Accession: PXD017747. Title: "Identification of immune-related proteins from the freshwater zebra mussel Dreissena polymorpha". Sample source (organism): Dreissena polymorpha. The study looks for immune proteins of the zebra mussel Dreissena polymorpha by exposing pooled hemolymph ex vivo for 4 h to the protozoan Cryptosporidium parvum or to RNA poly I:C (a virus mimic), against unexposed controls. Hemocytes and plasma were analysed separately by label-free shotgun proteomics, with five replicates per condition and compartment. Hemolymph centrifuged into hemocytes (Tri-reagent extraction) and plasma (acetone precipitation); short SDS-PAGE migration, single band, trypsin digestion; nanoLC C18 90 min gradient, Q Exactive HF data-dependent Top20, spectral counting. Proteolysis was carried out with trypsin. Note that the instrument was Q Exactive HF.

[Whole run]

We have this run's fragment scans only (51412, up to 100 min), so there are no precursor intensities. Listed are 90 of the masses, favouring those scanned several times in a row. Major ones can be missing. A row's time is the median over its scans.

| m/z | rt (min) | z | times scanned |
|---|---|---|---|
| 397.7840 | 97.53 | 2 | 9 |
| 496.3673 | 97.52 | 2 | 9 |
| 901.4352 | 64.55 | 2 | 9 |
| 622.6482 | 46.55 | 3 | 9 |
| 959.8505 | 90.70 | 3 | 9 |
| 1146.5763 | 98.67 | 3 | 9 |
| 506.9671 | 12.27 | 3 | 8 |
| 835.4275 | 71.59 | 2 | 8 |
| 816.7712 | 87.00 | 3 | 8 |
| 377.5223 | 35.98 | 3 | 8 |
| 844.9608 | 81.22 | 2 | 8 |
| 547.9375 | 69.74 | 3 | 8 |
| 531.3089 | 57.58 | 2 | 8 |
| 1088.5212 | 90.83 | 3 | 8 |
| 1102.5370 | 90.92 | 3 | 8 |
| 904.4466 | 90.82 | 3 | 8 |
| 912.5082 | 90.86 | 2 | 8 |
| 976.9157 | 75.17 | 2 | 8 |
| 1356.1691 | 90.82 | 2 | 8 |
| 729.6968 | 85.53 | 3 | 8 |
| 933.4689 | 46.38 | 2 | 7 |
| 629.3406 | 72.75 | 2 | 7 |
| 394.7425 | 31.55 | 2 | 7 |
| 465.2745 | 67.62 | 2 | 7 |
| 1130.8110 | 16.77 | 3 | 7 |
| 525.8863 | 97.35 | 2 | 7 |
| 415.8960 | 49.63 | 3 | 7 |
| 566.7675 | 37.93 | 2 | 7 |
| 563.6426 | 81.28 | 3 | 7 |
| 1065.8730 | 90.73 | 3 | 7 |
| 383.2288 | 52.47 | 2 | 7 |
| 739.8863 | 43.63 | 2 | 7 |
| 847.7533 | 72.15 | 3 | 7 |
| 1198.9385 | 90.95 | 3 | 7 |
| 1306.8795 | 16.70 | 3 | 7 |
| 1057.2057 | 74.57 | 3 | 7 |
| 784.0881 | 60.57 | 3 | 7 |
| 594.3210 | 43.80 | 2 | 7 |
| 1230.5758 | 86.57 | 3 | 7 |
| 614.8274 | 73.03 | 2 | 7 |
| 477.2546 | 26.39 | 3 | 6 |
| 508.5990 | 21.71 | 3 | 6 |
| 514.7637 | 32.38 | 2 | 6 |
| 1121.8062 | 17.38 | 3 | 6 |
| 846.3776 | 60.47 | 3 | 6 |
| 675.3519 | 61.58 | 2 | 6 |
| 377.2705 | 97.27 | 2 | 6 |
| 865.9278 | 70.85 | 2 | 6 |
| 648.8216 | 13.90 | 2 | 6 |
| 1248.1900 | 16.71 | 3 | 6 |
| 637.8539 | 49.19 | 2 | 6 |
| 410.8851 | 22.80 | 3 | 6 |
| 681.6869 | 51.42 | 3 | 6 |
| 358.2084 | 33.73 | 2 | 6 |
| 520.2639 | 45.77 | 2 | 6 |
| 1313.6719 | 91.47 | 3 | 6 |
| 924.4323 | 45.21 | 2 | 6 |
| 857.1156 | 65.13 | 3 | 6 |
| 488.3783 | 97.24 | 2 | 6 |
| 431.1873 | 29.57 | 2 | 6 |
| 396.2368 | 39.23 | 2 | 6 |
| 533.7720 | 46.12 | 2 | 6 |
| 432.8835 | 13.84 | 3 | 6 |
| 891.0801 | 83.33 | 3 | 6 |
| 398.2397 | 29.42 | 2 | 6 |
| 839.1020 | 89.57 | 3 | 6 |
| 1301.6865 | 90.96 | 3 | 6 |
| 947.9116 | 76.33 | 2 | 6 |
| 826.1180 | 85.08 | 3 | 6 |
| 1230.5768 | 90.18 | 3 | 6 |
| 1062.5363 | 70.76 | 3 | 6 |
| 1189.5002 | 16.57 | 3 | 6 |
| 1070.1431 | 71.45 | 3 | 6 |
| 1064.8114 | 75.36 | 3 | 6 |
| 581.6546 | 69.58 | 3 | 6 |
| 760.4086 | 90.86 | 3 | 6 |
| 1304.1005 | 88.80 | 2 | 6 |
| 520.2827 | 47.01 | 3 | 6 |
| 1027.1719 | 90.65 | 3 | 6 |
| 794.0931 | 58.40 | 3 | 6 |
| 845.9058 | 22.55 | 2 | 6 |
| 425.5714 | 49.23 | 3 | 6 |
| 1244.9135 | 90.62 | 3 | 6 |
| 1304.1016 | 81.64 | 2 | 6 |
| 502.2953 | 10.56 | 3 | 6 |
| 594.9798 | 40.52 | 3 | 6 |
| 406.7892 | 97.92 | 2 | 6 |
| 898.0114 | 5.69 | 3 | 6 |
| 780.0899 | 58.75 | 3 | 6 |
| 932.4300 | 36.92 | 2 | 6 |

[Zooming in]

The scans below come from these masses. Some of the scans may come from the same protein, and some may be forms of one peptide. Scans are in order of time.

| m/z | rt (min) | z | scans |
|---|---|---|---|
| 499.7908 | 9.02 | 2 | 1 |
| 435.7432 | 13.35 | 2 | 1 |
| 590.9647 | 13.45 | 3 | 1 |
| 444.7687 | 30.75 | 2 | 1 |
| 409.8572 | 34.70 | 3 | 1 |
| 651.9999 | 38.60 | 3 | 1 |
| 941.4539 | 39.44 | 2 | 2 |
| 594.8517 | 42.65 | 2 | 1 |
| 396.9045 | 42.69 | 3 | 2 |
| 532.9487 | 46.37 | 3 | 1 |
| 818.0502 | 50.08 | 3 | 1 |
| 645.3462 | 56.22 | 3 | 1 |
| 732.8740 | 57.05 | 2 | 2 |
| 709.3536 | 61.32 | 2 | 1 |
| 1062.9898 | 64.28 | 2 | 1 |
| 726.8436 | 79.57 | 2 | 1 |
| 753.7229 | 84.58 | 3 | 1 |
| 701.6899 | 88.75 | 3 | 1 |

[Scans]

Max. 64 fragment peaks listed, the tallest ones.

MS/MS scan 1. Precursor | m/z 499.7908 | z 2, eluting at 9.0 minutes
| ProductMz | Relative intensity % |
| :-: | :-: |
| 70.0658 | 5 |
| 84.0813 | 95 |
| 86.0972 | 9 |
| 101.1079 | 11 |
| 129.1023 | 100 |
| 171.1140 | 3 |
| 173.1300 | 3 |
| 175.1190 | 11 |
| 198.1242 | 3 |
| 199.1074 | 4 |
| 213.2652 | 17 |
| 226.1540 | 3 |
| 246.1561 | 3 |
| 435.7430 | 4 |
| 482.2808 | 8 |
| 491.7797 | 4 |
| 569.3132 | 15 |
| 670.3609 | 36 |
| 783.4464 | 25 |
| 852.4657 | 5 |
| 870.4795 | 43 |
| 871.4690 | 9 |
Fragment matches: [(175.1190, "y1+"), (246.1561, "y2+"), (482.2808, "y4+"), (569.3132, "y5+"), (670.3609, "y6+"), (783.4464, "y7+"), (870.4795, "y8+"), (435.7430, "y8++"), (852.4657, "y8-H2O+"), (198.1242, "b2-H2O+"), (199.1074, "b2-NH3+"), (101.1079, "a1+"), (171.1140, "int. VA"), (84.0813, "imm(K-NH3)"), (86.0972, "imm(L/I)")]
Possible sequences:
* KSITSHVAR (0.99)
Protein: Dyp-type peroxidase C-terminal domain-containing protein (DPMN_065845, A0A9D4BSD4)

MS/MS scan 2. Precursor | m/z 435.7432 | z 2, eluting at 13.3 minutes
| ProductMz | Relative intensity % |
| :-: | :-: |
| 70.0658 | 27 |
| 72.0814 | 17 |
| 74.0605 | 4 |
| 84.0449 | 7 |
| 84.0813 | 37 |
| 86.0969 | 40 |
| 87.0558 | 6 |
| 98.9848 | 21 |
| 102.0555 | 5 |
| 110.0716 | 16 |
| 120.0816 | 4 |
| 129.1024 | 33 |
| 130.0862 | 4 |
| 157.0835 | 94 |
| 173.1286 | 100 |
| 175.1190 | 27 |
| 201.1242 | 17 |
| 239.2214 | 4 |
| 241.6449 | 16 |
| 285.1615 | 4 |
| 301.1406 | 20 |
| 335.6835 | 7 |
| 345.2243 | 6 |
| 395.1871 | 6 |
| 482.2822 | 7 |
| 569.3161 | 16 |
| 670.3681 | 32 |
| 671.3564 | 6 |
Against scan 1, this peptide measures about 128.10 Da lighter. Recurring here: that scan's y1+, y4+, y5+ and y6+.
Fragment matches: [(175.1190, "y1+"), (345.2243, "y3+"), (482.2822, "y4+"), (241.6449, "y4++"), (569.3161, "y5+"), (285.1615, "y5++"), (670.3681, "y6+"), (335.6835, "y6++"), (201.1242, "b2+"), (173.1286, "a2+"), (72.0814, "imm(V)"), (74.0605, "imm(T)"), (86.0969, "imm(L/I)"), (110.0716, "imm(H)")]
Possible sequences:
* SITSHVAR (0.98)
Protein: Dyp-type peroxidase C-terminal domain-containing protein (DPMN_065845, A0A9D4BSD4)

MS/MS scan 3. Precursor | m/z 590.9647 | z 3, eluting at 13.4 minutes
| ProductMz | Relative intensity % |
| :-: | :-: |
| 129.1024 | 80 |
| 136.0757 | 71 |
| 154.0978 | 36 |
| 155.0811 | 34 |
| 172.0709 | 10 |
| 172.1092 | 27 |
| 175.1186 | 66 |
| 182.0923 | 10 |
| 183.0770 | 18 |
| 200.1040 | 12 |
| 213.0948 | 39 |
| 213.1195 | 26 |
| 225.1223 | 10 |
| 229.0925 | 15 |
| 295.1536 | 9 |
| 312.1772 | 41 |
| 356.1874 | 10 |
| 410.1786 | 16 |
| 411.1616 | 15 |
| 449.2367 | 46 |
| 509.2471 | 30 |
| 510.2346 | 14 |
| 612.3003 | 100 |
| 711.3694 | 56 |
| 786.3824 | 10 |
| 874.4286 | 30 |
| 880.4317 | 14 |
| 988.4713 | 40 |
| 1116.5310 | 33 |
Fragment matches: [(175.1186, "y1+"), (312.1772, "y2+"), (449.2367, "y3+"), (225.1223, "y3++"), (612.3003, "y4+"), (711.3694, "y5+"), (356.1874, "y5++"), (874.4286, "y6+"), (988.4713, "y7+"), (1116.5310, "y8+"), (200.1040, "b2+"), (295.1536, "y2-NH3+"), (182.0923, "b2-H2O+"), (183.0770, "b2-NH3+"), (410.1786, "b5-H2O+"), (411.1616, "b5-NH3+"), (509.2471, "b6-H2O+"), (510.2346, "b6-NH3+"), (880.4317, "b9-NH3+"), (172.1092, "a2+"), (172.0709, "int. GN"), (229.0925, "int. GGN"), (136.0757, "imm(Y)")]
Possible sequences:
* QAGGNVKQNYVYHHR (0.99)
Protein: Dyp-type peroxidase C-terminal domain-containing protein (DPMN_065845, A0A9D4BSD4)

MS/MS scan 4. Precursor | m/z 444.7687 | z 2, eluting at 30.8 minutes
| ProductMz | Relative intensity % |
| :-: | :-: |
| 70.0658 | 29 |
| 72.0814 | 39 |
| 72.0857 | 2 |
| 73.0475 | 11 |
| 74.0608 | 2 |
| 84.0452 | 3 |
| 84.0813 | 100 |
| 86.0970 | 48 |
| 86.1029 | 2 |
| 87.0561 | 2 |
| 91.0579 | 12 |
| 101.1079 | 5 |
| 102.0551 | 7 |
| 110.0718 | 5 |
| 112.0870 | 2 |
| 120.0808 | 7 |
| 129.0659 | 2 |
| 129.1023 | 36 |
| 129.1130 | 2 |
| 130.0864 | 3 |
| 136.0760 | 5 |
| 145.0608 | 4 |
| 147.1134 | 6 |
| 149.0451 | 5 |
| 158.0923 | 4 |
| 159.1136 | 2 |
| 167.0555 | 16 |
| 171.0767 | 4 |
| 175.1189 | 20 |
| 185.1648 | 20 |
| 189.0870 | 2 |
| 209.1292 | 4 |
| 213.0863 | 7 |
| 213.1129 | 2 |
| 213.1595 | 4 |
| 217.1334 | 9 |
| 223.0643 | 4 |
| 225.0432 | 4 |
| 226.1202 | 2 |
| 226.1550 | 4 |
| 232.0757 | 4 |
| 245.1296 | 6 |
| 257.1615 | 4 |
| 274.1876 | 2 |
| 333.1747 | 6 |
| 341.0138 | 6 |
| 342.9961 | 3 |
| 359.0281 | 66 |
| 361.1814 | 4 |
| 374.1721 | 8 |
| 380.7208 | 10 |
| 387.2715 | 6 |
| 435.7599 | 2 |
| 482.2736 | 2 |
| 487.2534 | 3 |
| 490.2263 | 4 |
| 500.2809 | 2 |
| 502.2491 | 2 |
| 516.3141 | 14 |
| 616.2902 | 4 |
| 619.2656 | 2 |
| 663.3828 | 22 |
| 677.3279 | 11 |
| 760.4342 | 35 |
Fragment matches: [(175.1189, "y1+"), (274.1876, "y2+"), (387.2715, "y3+"), (516.3141, "y4+"), (663.3828, "y5+"), (760.4342, "y6+"), (380.7208, "y6++"), (226.1550, "b2+"), (158.0923, "y1-NH3+"), (257.1615, "y2-NH3+"), (209.1292, "b2-NH3+"), (101.1079, "a1+"), (435.7599, "prec-H2O++"), (374.1721, "int. PFE"), (487.2534, "int. PFEI"), (70.0658, "imm(P)"), (72.0814, "imm(V)"), (84.0452, "imm(E-H2O)"), (84.0813, "imm(K-NH3)"), (86.0970, "imm(L/I)"), (102.0551, "imm(E)"), (112.0870, "imm(R-NH3)"), (120.0808, "imm(F)"), (129.1130, "imm(R)")]
Possible sequences:
* KPFEIVR (0.99)
Protein: Dyp-type peroxidase C-terminal domain-containing protein (DPMN_065845, A0A9D4BSD4)

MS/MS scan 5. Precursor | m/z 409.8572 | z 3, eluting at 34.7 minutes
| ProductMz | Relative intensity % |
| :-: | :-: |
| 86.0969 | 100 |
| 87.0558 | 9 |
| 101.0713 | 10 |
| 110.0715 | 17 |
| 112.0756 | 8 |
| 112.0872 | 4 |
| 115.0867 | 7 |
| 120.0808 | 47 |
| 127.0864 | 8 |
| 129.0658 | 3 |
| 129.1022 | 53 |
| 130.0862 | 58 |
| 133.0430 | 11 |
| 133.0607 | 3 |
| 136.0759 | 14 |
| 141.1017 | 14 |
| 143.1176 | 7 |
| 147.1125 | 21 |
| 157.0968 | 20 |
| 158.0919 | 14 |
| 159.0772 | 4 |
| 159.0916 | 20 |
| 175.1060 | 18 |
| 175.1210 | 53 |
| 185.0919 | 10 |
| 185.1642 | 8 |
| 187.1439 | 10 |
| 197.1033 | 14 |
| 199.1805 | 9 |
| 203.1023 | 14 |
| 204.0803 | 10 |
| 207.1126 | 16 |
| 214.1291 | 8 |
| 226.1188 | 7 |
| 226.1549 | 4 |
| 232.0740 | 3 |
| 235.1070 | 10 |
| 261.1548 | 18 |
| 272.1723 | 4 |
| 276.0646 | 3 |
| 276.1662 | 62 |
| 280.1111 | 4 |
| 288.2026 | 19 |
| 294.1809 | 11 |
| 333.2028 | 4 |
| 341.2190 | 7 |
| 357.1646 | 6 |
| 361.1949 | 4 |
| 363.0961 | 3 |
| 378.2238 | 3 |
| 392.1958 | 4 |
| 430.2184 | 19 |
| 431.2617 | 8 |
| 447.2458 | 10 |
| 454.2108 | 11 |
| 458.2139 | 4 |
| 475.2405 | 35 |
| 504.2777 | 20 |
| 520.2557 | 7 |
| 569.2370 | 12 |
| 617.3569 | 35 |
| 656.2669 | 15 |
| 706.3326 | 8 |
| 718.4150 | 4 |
Fragment matches: [(147.1125, "y1+"), (294.1809, "y2+"), (454.2108, "y3+"), (569.2370, "y4+"), (656.2669, "y5+"), (214.1291, "b2+"), (361.1949, "b3+"), (475.2405, "b4+"), (129.1022, "y1-H2O+"), (130.0862, "y1-NH3+"), (197.1033, "b2-NH3+"), (458.2139, "b4-NH3+"), (333.2028, "a3+"), (447.2458, "a4+"), (363.0961, "int. SDC[Carbamidomethyl]"), (87.0558, "imm(N)"), (112.0872, "imm(R-NH3)"), (120.0808, "imm(F)"), (133.0430, "imm(C(cam))")]
Possible sequences:
* GRFNPSDC[Carbamidomethyl]FK (0.99)
Protein: ubiquitinyl hydrolase 1 (DPMN_125927, A0A9D4GZ72)

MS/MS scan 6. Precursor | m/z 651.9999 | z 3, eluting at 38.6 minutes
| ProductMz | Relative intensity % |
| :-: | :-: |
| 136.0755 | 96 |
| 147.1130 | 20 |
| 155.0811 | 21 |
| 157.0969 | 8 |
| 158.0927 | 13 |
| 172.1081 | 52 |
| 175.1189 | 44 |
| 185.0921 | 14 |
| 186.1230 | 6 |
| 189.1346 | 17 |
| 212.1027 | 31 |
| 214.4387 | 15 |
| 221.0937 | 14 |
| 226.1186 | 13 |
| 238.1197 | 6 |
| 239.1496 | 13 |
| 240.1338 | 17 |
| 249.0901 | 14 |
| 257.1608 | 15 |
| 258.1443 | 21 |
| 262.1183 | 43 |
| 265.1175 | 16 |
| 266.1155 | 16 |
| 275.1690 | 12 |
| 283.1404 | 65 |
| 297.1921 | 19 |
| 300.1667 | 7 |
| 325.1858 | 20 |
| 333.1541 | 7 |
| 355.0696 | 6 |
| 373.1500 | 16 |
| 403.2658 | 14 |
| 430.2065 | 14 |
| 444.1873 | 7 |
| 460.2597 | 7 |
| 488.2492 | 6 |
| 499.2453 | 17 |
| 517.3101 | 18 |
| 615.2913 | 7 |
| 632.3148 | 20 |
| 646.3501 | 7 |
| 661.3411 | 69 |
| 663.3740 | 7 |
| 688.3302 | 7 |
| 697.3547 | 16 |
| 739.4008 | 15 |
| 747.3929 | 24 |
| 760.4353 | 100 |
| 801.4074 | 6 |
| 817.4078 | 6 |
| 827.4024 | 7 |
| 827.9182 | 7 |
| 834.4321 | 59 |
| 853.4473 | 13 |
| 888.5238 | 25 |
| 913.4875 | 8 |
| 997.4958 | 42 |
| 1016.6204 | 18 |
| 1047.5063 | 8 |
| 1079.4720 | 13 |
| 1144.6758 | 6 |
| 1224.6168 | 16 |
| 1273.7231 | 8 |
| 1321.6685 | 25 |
Compared with scan 4, the neutral mass is about 1065.46 Da heavier. Recurring here: scan 4's y1+, y5+ and y6+.
Fragment matches: [(175.1189, "y1+"), (663.3740, "y5+"), (760.4353, "y6+"), (888.5238, "y7+"), (1016.6204, "y8+"), (1144.6758, "y9+"), (1273.7231, "y10+"), (739.4008, "y12++"), (853.4473, "y15++"), (249.0901, "b2+"), (158.0927, "y1-NH3+"), (257.1608, "y2-NH3+"), (646.3501, "y5-NH3+"), (185.0921, "b2-CH4SO+"), (221.0937, "a2+")]
Possible sequences:
* M[Oxidation]TGGNGFEQKKPFEIVR (0.99)
Protein: Dyp-type peroxidase C-terminal domain-containing protein (DPMN_065845, A0A9D4BSD4)

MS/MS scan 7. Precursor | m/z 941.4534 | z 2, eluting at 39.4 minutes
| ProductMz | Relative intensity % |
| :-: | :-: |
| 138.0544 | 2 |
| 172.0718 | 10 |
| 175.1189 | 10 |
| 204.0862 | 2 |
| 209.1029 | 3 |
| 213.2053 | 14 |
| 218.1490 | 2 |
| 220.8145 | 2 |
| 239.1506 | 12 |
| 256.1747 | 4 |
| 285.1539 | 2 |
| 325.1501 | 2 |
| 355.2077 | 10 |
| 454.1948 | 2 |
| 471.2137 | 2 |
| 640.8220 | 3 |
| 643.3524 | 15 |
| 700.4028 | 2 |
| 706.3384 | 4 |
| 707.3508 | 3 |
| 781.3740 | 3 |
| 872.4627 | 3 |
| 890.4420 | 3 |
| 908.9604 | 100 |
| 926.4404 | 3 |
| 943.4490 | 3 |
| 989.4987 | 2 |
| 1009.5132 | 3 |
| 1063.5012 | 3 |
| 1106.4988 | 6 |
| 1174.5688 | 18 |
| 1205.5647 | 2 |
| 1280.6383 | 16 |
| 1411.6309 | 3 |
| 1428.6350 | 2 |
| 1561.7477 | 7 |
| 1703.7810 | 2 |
Fragment matches: [(218.1490, "y2+"), (355.2077, "y3+"), (700.4028, "y6+"), (872.4627, "y8+"), (1009.5132, "y9+"), (1280.6383, "y12+"), (640.8220, "y12++"), (706.3384, "y13++"), (172.0718, "b2+"), (285.1539, "b3+"), (471.2137, "b5+"), (1428.6350, "b14+"), (325.1501, "b4-NH3+"), (454.1948, "b5-NH3+")]
Possible sequences:
* GNLGEMPSSHGDVFVHAK (0.99)
Protein: Dyp-type peroxidase C-terminal domain-containing protein (DPMN_065845, A0A9D4BSD4)

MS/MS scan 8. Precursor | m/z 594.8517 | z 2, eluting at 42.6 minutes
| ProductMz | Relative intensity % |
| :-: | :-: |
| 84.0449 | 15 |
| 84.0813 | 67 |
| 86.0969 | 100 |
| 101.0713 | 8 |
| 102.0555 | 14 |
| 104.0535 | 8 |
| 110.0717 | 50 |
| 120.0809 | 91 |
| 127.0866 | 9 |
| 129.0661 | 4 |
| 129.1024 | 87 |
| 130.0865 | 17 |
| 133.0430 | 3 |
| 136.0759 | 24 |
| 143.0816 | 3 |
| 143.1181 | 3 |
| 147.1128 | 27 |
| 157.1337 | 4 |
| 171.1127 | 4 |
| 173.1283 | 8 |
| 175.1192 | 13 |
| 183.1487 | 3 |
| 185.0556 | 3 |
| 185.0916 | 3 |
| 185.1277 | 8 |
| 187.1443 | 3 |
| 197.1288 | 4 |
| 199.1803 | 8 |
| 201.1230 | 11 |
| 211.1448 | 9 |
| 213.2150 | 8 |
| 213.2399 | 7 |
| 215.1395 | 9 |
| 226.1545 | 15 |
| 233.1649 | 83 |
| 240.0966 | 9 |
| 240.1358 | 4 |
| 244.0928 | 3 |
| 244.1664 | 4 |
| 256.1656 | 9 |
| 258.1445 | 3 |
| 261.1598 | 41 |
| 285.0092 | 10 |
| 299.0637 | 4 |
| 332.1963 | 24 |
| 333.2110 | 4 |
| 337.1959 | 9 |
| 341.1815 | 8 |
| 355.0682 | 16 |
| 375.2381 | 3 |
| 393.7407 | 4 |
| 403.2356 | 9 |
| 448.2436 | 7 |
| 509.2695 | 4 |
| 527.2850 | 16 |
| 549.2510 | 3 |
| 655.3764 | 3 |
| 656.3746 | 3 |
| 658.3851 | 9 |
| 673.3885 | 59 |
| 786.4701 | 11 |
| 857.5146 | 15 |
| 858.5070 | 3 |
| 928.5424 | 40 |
Fragment matches: [(147.1128, "y1+"), (333.2110, "y3+"), (448.2436, "y4+"), (673.3885, "y6+"), (337.1959, "y6++"), (786.4701, "y7+"), (393.7407, "y7++"), (857.5146, "y8+"), (928.5424, "y9+"), (261.1598, "b2+"), (332.1963, "b3+"), (403.2356, "b4+"), (129.1024, "y1-H2O+"), (130.0865, "y1-NH3+"), (655.3764, "y6-H2O+"), (233.1649, "a2+"), (375.2381, "a4+"), (143.0816, "int. AA"), (157.1337, "int. LA-CO"), (183.1487, "int. LP-CO"), (185.1277, "int. LA"), (211.1448, "int. LP"), (226.1545, "int. PK"), (256.1656, "int. LAA"), (341.1815, "int. PKD"), (527.2850, "int. PKDSV"), (84.0813, "imm(K-NH3)"), (86.0969, "imm(L/I)"), (120.0809, "imm(F)")]
Possible sequences:
* FLAALPKDSVK (0.99)
Protein: Dyp-type peroxidase C-terminal domain-containing protein (DPMN_065845, A0A9D4BSD4)

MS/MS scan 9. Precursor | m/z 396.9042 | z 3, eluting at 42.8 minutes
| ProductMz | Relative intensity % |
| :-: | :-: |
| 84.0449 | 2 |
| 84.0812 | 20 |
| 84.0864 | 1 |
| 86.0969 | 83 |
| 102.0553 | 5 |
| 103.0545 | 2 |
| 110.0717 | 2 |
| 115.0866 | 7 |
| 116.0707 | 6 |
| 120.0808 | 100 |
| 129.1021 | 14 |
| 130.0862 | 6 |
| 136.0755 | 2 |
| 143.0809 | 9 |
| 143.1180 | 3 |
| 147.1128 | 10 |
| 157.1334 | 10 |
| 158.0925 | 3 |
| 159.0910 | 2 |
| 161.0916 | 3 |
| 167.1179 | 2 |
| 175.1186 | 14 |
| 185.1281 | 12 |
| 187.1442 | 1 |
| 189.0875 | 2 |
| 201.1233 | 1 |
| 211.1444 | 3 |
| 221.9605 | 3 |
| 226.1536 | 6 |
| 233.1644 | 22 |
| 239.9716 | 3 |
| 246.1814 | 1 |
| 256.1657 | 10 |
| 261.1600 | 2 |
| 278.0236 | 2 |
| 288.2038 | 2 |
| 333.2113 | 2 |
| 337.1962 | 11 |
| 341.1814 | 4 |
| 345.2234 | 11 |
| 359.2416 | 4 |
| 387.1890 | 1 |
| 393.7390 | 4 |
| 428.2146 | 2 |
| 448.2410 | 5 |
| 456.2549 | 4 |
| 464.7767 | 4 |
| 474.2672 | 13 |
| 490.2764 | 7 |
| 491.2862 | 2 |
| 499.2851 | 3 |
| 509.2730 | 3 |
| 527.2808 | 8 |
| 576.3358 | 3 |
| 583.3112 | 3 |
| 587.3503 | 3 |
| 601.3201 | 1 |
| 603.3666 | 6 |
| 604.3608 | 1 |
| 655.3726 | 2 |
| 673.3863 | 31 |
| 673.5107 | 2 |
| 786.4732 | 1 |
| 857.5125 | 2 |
Same neutral mass as scan 8, at another charge and at about the same time. Recurring here: scan 8's y1+, y3+, y4+, y6+, y6++, y7+, y7++ and y8+.
Fragment matches: [(147.1128, "y1+"), (246.1814, "y2+"), (333.2113, "y3+"), (448.2410, "y4+"), (576.3358, "y5+"), (673.3863, "y6+"), (337.1962, "y6++"), (786.4732, "y7+"), (393.7390, "y7++"), (857.5125, "y8+"), (464.7767, "y9++"), (261.1600, "b2+"), (129.1021, "y1-H2O+"), (130.0862, "y1-NH3+"), (655.3726, "y6-H2O+"), (233.1644, "a2+"), (115.0866, "int. AA-CO"), (143.0809, "int. AA"), (157.1334, "int. LA-CO"), (185.1281, "int. LA"), (211.1444, "int. LP"), (226.1536, "int. PK"), (256.1657, "int. LAA"), (341.1814, "int. PKD"), (428.2146, "int. PKDS"), (527.2808, "int. PKDSV"), (84.0812, "imm(K-NH3)"), (86.0969, "imm(L/I)"), (120.0808, "imm(F)")]
Possible sequences:
* FLAALPKDSVK (0.99)
Protein: Dyp-type peroxidase C-terminal domain-containing protein (DPMN_065845, A0A9D4BSD4)

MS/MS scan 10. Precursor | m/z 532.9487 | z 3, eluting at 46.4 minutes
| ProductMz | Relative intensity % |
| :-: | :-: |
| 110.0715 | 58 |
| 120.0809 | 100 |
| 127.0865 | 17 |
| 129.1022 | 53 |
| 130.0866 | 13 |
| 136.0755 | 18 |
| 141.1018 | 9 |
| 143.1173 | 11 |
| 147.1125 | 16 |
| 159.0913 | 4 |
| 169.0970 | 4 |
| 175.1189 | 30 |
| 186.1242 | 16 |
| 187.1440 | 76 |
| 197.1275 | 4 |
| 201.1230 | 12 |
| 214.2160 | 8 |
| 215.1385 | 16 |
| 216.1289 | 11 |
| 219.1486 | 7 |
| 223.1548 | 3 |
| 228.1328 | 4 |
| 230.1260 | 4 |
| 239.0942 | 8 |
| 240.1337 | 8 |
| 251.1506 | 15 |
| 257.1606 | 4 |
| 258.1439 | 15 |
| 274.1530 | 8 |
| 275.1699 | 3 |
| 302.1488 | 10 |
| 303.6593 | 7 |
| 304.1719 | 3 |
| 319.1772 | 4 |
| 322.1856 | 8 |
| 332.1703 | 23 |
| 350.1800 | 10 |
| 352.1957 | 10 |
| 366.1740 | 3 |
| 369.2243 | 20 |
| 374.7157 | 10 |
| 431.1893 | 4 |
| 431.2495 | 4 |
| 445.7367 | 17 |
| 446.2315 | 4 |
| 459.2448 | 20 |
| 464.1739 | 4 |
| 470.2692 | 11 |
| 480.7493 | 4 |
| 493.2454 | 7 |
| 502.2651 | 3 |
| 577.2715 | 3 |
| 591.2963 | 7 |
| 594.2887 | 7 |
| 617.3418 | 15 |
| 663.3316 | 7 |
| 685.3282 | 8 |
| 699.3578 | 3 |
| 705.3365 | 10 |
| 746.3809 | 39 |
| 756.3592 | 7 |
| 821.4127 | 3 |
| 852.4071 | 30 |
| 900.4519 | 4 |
Fragment matches: [(147.1125, "y1+"), (275.1699, "y2+"), (493.2454, "y4+"), (594.2887, "y5+"), (821.4127, "y7+"), (251.1506, "b2+"), (322.1856, "b3+"), (459.2448, "b4+"), (230.1260, "b4++"), (303.6593, "b5++"), (663.3316, "b6+"), (332.1703, "b6++"), (445.7367, "b8++"), (129.1022, "y1-H2O+"), (130.0866, "y1-NH3+"), (257.1606, "y2-H2O+"), (258.1439, "y2-NH3+"), (304.1719, "b3-H2O+"), (223.1548, "a2+"), (431.2495, "a4+"), (110.0715, "imm(H)"), (120.0809, "imm(F)")]
Possible sequences:
* HLAHFGINITSMQK (0.99)
Protein: ubiquitinyl hydrolase 1 (DPMN_125927, A0A9D4GZ72)

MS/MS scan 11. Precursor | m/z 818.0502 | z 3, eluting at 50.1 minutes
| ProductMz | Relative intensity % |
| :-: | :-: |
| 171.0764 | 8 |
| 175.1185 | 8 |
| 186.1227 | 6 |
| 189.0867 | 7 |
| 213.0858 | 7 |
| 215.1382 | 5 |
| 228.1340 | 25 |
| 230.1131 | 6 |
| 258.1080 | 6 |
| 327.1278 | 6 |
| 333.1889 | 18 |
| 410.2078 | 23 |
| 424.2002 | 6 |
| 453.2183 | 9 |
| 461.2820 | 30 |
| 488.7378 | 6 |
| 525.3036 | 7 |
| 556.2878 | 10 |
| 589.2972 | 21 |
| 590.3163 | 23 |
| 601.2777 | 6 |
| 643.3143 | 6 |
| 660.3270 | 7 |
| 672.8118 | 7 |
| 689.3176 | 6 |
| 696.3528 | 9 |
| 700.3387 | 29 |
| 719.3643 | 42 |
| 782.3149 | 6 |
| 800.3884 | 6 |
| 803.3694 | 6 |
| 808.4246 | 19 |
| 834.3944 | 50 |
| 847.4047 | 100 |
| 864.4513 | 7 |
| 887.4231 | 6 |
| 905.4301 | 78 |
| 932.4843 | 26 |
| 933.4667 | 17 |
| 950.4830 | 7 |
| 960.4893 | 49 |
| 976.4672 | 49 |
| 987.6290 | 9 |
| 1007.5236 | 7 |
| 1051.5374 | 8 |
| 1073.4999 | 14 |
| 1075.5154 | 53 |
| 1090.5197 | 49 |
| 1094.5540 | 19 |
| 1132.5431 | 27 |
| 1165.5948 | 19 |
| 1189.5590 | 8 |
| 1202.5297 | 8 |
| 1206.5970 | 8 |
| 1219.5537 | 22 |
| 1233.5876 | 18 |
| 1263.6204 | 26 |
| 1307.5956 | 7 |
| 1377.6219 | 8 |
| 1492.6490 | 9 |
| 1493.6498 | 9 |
Fragment matches: none made
Possible sequences: not identified

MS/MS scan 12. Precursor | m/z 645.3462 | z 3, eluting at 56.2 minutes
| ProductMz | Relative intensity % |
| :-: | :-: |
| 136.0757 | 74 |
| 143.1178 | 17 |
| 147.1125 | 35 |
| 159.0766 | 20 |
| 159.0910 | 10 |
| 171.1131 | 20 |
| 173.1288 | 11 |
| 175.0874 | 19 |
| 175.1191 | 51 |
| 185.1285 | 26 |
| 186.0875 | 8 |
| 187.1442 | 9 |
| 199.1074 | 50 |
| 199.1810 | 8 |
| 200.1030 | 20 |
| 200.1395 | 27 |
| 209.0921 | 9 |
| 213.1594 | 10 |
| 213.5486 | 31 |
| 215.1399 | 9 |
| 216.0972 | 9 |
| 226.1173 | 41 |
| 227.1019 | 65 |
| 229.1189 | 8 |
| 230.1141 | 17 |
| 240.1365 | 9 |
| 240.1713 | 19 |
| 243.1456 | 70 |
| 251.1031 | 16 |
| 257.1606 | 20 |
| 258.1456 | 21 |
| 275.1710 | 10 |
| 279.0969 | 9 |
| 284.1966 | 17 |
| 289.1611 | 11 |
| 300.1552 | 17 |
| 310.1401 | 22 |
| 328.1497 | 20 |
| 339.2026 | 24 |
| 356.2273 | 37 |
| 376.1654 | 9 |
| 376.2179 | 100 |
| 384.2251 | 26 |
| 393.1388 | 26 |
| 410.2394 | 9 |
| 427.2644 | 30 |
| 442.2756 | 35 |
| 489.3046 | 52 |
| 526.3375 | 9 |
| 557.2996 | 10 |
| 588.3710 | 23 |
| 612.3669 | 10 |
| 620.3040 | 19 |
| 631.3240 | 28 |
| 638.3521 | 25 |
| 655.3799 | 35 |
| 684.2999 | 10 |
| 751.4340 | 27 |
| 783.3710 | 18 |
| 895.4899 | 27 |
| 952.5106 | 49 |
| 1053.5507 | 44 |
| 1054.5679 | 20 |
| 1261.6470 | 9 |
Fragment matches: [(147.1125, "y1+"), (275.1710, "y2+"), (376.2179, "y3+"), (489.3046, "y4+"), (588.3710, "y5+"), (751.4340, "y6+"), (895.4899, "y8+"), (952.5106, "y9+"), (1053.5507, "y10+"), (243.1456, "b2+"), (356.2273, "b3+"), (427.2644, "b4+"), (526.3375, "b5+"), (655.3799, "b6+"), (257.1606, "y2-H2O+"), (258.1456, "y2-NH3+"), (1261.6470, "y12-H2O+"), (631.3240, "y12-H2O++"), (226.1173, "b2-NH3+"), (339.2026, "b3-NH3+"), (410.2394, "b4-NH3+"), (638.3521, "b6-NH3+"), (143.1178, "int. AV-CO"), (159.0766, "int. TG"), (171.1131, "int. AV"), (185.1285, "int. IA"), (187.1442, "int. IT-CO"), (199.1074, "int. EP-CO"), (209.0921, "int. EP-H2O"), (213.1594, "int. VI"), (215.1399, "int. IT"), (216.0972, "int. TGG"), (227.1019, "int. EP"), (229.1189, "int. VE"), (230.1141, "int. TQ"), (251.1031, "int. SY"), (284.1966, "int. IAV"), (300.1552, "int. AVE"), (310.1401, "int. PET-H2O"), (328.1497, "int. PET"), (136.0757, "imm(Y)")]
Possible sequences:
* AK[Carbamyl]IAVEPETGGSYVITQK (0.80)
* [Carbamyl]-AKIAVEPETGGSYVITQK (0.10)
The doubt is over which residue is modified.
Protein: Dyp-type peroxidase C-terminal domain-containing protein (DPMN_065845, A0A9D4BSD4)

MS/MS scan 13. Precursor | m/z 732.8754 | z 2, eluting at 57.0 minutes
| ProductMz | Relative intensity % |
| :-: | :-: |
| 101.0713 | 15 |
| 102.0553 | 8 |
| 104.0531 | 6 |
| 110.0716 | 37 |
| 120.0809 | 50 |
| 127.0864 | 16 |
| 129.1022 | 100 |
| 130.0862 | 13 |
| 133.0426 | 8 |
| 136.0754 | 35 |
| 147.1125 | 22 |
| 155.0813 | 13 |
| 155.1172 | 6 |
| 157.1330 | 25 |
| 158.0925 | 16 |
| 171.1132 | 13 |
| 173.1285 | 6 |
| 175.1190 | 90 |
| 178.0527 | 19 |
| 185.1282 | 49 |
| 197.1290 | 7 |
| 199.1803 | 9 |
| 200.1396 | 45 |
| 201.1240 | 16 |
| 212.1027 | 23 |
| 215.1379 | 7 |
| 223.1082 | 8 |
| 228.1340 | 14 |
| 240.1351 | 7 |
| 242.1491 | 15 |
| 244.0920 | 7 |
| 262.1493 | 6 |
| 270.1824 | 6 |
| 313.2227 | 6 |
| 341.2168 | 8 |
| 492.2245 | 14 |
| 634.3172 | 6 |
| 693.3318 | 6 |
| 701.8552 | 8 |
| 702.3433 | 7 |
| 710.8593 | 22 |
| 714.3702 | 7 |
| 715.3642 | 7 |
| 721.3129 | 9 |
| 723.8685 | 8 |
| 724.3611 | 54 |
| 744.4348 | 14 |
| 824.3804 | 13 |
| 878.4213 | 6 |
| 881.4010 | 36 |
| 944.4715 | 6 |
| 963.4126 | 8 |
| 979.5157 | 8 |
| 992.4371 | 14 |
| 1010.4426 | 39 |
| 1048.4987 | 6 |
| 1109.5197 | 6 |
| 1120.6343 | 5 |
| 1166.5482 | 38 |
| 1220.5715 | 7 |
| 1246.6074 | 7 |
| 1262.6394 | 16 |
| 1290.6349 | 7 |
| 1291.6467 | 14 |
Fragment matches: [(147.1125, "y1+"), (492.2245, "y4+"), (824.3804, "y7+"), (881.4010, "y8+"), (1010.4426, "y9+"), (1109.5197, "y10+"), (1166.5482, "y11+"), (185.1282, "b2+"), (129.1022, "y1-H2O+"), (130.0862, "y1-NH3+"), (992.4371, "y9-H2O+"), (157.1330, "a2+"), (723.8685, "prec-NH3++"), (242.1491, "int. AIG"), (244.0920, "int. EGG"), (270.1824, "int. IGV"), (341.2168, "int. AIGV"), (101.0713, "imm(Q)"), (102.0553, "imm(E)"), (120.0809, "imm(F)")]
Possible sequences:
* LAIGVEGGFQTDEK with an M+1 precursor (0.99)
Protein: ubiquitinyl hydrolase 1 (DPMN_125927, A0A9D4GZ72)

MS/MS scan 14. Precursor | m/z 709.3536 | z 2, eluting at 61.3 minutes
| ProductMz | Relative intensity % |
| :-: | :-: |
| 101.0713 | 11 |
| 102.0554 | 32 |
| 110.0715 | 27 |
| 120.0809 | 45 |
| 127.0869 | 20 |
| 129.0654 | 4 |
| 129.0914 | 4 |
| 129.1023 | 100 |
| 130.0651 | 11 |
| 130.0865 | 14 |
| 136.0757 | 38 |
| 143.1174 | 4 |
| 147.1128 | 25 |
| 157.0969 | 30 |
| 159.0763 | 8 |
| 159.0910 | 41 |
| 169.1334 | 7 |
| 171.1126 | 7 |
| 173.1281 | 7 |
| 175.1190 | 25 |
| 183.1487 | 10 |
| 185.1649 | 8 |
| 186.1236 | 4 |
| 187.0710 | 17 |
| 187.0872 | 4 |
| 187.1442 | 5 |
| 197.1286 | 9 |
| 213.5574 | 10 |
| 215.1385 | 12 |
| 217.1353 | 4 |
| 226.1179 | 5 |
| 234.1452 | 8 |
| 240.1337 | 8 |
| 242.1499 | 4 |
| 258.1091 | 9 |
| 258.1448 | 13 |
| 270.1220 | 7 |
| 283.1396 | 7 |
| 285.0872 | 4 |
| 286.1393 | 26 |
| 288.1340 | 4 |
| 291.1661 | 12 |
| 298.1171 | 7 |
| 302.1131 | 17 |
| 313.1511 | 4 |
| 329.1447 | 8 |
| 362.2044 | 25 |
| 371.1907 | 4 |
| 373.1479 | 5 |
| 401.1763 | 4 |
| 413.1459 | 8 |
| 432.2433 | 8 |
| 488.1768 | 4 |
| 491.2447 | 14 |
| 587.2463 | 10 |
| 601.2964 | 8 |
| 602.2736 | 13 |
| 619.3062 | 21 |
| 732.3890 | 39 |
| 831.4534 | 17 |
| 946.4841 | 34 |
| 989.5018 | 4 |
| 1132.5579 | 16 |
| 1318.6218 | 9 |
Fragment matches: [(147.1128, "y1+"), (234.1452, "y2+"), (291.1661, "y3+"), (362.2044, "y4+"), (491.2447, "y5+"), (619.3062, "y6+"), (732.3890, "y7+"), (831.4534, "y8+"), (946.4841, "y9+"), (1132.5579, "y10+"), (1318.6218, "y12+"), (157.0969, "b2+"), (286.1393, "b3+"), (587.2463, "b5+"), (130.0865, "y1-NH3+"), (601.2964, "y6-H2O+"), (602.2736, "y6-NH3+"), (129.1023, "a2+"), (258.1448, "a3+"), (129.0654, "int. AG"), (159.0763, "int. GE-CO"), (187.0710, "int. GE"), (242.1499, "int. IQ"), (258.1091, "int. QE"), (302.1131, "int. WD"), (329.1447, "int. QEA"), (371.1907, "int. IQE"), (373.1479, "int. GEW"), (488.1768, "int. GEWD"), (101.0713, "imm(Q)"), (102.0554, "imm(E)"), (159.0910, "imm(W)")]
Possible sequences:
* VGEWDVIQEAGSK (0.99)
Protein: ubiquitinyl hydrolase 1 (DPMN_125927, A0A9D4GZ72)

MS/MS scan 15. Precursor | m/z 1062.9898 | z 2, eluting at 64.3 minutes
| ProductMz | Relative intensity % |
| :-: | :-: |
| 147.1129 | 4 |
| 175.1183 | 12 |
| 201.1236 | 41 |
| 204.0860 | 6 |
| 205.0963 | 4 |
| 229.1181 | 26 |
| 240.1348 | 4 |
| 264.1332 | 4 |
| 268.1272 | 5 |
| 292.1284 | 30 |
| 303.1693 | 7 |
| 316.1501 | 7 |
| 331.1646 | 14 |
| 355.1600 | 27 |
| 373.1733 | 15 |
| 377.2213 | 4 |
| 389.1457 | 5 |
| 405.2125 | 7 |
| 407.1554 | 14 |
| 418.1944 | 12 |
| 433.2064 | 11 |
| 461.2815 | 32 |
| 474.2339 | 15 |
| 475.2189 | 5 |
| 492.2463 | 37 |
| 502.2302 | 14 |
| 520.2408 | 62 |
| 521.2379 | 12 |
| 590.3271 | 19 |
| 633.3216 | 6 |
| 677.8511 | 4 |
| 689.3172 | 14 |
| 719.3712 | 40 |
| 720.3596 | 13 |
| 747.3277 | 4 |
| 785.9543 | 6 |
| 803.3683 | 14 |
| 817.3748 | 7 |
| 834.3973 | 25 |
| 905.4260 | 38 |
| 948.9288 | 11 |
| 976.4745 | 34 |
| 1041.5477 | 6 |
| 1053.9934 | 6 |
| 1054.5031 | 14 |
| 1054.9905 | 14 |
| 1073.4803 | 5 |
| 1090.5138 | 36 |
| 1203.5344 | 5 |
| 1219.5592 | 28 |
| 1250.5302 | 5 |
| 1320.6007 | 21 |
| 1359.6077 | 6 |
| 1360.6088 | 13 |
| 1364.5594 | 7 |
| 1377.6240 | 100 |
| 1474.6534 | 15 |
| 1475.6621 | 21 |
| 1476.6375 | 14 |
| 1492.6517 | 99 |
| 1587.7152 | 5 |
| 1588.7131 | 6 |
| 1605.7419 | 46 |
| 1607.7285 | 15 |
Fragment matches: none made
Possible sequences: unidentified

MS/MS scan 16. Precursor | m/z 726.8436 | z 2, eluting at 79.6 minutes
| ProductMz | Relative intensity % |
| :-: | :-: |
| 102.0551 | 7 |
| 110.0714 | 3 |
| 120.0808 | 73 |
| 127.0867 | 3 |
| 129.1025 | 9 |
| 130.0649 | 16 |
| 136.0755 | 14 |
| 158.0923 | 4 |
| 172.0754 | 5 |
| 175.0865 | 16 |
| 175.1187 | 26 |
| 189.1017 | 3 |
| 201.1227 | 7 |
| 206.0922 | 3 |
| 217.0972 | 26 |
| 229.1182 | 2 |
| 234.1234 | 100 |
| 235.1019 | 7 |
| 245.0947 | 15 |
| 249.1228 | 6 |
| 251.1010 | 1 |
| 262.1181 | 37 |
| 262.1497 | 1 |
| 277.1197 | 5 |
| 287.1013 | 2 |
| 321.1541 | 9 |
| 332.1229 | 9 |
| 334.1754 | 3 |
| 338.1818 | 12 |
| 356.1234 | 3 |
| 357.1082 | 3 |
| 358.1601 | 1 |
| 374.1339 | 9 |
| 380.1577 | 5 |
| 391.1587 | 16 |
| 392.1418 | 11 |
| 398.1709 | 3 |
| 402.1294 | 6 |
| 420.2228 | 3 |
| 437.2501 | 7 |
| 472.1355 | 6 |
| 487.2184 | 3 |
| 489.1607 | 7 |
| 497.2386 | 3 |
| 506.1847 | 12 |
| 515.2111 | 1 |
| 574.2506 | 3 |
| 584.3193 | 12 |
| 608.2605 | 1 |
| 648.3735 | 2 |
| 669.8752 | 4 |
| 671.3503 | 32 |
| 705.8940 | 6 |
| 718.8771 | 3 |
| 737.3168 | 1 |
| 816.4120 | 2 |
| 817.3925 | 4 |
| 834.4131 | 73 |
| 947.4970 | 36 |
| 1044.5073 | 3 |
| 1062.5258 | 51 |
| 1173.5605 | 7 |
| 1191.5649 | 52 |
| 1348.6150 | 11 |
Fragment matches: [(175.1187, "y1+"), (338.1818, "y2+"), (437.2501, "y3+"), (584.3193, "y4+"), (671.3503, "y5+"), (834.4131, "y6+"), (947.4970, "y7+"), (1062.5258, "y8+"), (1191.5649, "y9+"), (262.1181, "b2+"), (391.1587, "b3+"), (506.1847, "b4+"), (158.0923, "y1-NH3+"), (321.1541, "y2-NH3+"), (420.2228, "y3-NH3+"), (817.3925, "y6-NH3+"), (1044.5073, "y8-H2O+"), (1173.5605, "y9-H2O+"), (245.0947, "b2-NH3+"), (374.1339, "b3-NH3+"), (489.1607, "b4-NH3+"), (234.1234, "a2+"), (201.1227, "int. DI-CO"), (229.1182, "int. DI"), (249.1228, "int. FE-CO"), (251.1010, "int. YS"), (277.1197, "int. FE"), (334.1754, "int. SFV"), (358.1601, "int. EDI"), (380.1577, "int. YSF-H2O"), (392.1418, "int. FED"), (398.1709, "int. YSF"), (497.2386, "int. YSFV"), (102.0551, "imm(E)"), (120.0808, "imm(F)"), (136.0755, "imm(Y)")]
Possible sequences:
* NFEDIYSFVYR (0.99)
Protein: Dyp-type peroxidase C-terminal domain-containing protein (DPMN_065845, A0A9D4BSD4)

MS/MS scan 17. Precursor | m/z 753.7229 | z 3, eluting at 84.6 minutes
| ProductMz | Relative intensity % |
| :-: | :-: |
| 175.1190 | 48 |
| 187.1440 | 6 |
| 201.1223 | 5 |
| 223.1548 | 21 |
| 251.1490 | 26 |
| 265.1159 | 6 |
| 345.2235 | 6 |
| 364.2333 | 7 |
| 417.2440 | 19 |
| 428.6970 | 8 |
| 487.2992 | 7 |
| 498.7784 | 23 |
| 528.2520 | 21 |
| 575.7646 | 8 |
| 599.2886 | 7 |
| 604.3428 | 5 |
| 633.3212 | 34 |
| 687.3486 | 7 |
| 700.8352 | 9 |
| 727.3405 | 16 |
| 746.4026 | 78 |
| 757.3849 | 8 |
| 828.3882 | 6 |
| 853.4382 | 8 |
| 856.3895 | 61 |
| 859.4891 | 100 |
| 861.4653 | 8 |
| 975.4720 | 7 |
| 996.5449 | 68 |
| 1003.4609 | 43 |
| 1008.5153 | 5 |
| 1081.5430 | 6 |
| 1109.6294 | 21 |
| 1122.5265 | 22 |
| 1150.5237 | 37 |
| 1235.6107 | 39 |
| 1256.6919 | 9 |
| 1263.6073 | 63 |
Fragment matches: [(175.1190, "y1+"), (417.2440, "y3+"), (633.3212, "y5+"), (746.4026, "y6+"), (859.4891, "y7+"), (996.5449, "y8+"), (498.7784, "y8++"), (1109.6294, "y9+"), (1256.6919, "y10+"), (528.2520, "b4+"), (599.2886, "b5+"), (727.3405, "b6+"), (856.3895, "b7+"), (428.6970, "b7++"), (1003.4609, "b8+"), (1150.5237, "b9+"), (575.7646, "b9++"), (1263.6073, "b10+"), (700.8352, "b11++"), (757.3849, "b12++"), (828.3882, "a7+"), (1122.5265, "a9+"), (1235.6107, "a10+"), (201.1223, "int. LS"), (223.1548, "int. LH-CO"), (251.1490, "int. LH"), (364.2333, "int. LHL")]
Possible sequences:
* RQQDAQEFFLHLLSELER (0.99)
Protein: ubiquitinyl hydrolase 1 (DPMN_125927, A0A9D4GZ72)

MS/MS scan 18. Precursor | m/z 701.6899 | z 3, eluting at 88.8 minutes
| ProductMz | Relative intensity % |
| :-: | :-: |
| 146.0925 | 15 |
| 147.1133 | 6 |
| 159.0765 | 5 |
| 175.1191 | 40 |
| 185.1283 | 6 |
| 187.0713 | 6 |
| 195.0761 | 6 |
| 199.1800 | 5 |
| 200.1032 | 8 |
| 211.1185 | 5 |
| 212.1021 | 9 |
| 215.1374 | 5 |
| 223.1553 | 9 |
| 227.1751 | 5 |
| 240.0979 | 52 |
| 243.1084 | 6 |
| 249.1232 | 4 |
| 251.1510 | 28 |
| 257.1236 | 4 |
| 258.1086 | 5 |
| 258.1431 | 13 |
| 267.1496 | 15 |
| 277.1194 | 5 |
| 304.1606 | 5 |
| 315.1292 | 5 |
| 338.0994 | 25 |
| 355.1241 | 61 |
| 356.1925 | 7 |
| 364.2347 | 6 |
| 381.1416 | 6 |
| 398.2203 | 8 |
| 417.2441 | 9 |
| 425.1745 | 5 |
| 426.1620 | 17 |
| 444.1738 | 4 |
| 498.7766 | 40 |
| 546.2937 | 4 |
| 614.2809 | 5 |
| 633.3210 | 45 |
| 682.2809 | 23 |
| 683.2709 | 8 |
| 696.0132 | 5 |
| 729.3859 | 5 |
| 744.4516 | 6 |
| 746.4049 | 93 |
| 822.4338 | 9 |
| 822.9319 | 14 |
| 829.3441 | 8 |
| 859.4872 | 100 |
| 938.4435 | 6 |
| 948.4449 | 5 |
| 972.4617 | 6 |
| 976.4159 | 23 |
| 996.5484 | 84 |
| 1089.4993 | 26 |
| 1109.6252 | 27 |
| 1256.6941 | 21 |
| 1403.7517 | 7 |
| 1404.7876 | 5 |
Relative to scan 17, the neutral mass is about 156.10 Da lighter. The peaks in common include that scan's y3+, y5+, y6+, y7+, y8+, y8++, y9+ and y10+.
Fragment matches: [(175.1191, "y1+"), (304.1606, "y2+"), (417.2441, "y3+"), (546.2937, "y4+"), (633.3210, "y5+"), (746.4049, "y6+"), (859.4872, "y7+"), (996.5484, "y8+"), (498.7766, "y8++"), (1109.6252, "y9+"), (1256.6941, "y10+"), (1403.7517, "y11+"), (257.1236, "b2+"), (729.3859, "y6-NH3+"), (822.4338, "y13-NH3++"), (240.0979, "b2-NH3+"), (355.1241, "b3-NH3+"), (425.1745, "b4-H2O+"), (426.1620, "b4-NH3+"), (682.2809, "b6-H2O+"), (683.2709, "b6-NH3+"), (829.3441, "b7-H2O+"), (976.4159, "b8-H2O+"), (1089.4993, "b9-H2O+"), (614.2809, "b10-NH3++"), (696.0132, "prec-NH3+++"), (159.0765, "int. DA-CO"), (187.0713, "int. DA"), (199.1800, "int. LL-CO"), (200.1032, "int. AQ"), (223.1553, "int. LH-CO"), (227.1751, "int. LL"), (249.1232, "int. EF-CO"), (251.1510, "int. LH"), (258.1086, "int. QE"), (277.1194, "int. EF"), (315.1292, "int. QDA"), (364.2347, "int. LHL"), (398.2203, "int. FLH"), (444.1738, "int. DAQE"), (822.9319, "y13-NH3++ isotope")]
Possible sequences:
* QQDAQEFFLHLLSELER (0.99)
Protein: ubiquitinyl hydrolase 1 (DPMN_125927, A0A9D4GZ72)

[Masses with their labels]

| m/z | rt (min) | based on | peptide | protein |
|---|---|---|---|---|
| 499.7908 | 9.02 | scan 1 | KSITSHVAR | Dyp-type peroxidase C-terminal domain-containing protein (A0A9D4BSD4) |
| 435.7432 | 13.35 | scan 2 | SITSHVAR | Dyp-type peroxidase C-terminal domain-containing protein (A0A9D4BSD4) |
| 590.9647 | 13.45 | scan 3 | QAGGNVKQNYVYHHR | Dyp-type peroxidase C-terminal domain-containing protein (A0A9D4BSD4) |
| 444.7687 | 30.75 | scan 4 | KPFEIVR | Dyp-type peroxidase C-terminal domain-containing protein (A0A9D4BSD4) |
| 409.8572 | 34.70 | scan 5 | GRFNPSDC[Carbamidomethyl]FK | ubiquitinyl hydrolase 1 (A0A9D4GZ72) |
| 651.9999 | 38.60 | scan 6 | M[Oxidation]TGGNGFEQKKPFEIVR | Dyp-type peroxidase C-terminal domain-containing protein (A0A9D4BSD4) |
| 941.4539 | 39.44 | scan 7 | GNLGEMPSSHGDVFVHAK | Dyp-type peroxidase C-terminal domain-containing protein (A0A9D4BSD4) |
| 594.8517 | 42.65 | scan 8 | FLAALPKDSVK | Dyp-type peroxidase C-terminal domain-containing protein (A0A9D4BSD4) |
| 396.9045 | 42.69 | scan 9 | FLAALPKDSVK | Dyp-type peroxidase C-terminal domain-containing protein (A0A9D4BSD4) |
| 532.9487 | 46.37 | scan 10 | HLAHFGINITSMQK | ubiquitinyl hydrolase 1 (A0A9D4GZ72) |
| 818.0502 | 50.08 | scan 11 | unlabelled | - |
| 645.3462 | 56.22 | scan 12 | AK[Carbamyl]IAVEPETGGSYVITQK (site uncertain) | Dyp-type peroxidase C-terminal domain-containing protein (A0A9D4BSD4) |
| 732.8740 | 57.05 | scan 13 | LAIGVEGGFQTDEK with an M+1 precursor | ubiquitinyl hydrolase 1 (A0A9D4GZ72) |
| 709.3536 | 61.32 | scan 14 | VGEWDVIQEAGSK | ubiquitinyl hydrolase 1 (A0A9D4GZ72) |
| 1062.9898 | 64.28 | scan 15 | unlabelled | - |
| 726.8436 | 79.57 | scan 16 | NFEDIYSFVYR | Dyp-type peroxidase C-terminal domain-containing protein (A0A9D4BSD4) |
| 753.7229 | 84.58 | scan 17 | RQQDAQEFFLHLLSELER | ubiquitinyl hydrolase 1 (A0A9D4GZ72) |
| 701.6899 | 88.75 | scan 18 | QQDAQEFFLHLLSELER | ubiquitinyl hydrolase 1 (A0A9D4GZ72) |

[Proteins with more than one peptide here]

- Scans 1, 2, 3, 4, 6, 7, 8, 9, 12 and 16: 9 peptides of Dyp-type peroxidase C-terminal domain-containing protein (DPMN_065845, A0A9D4BSD4). These scans cover residues 149-163, 165-182, 196-217, 239-256 and 289-314 of its 384 residues.
- Scans 5, 10, 13, 14, 17 and 18: 6 peptides of ubiquitinyl hydrolase 1 (DPMN_125927, A0A9D4GZ72). These scans cover residues 209-222, 384-397, 413-425, 535-552 and 556-565 of its 780 residues.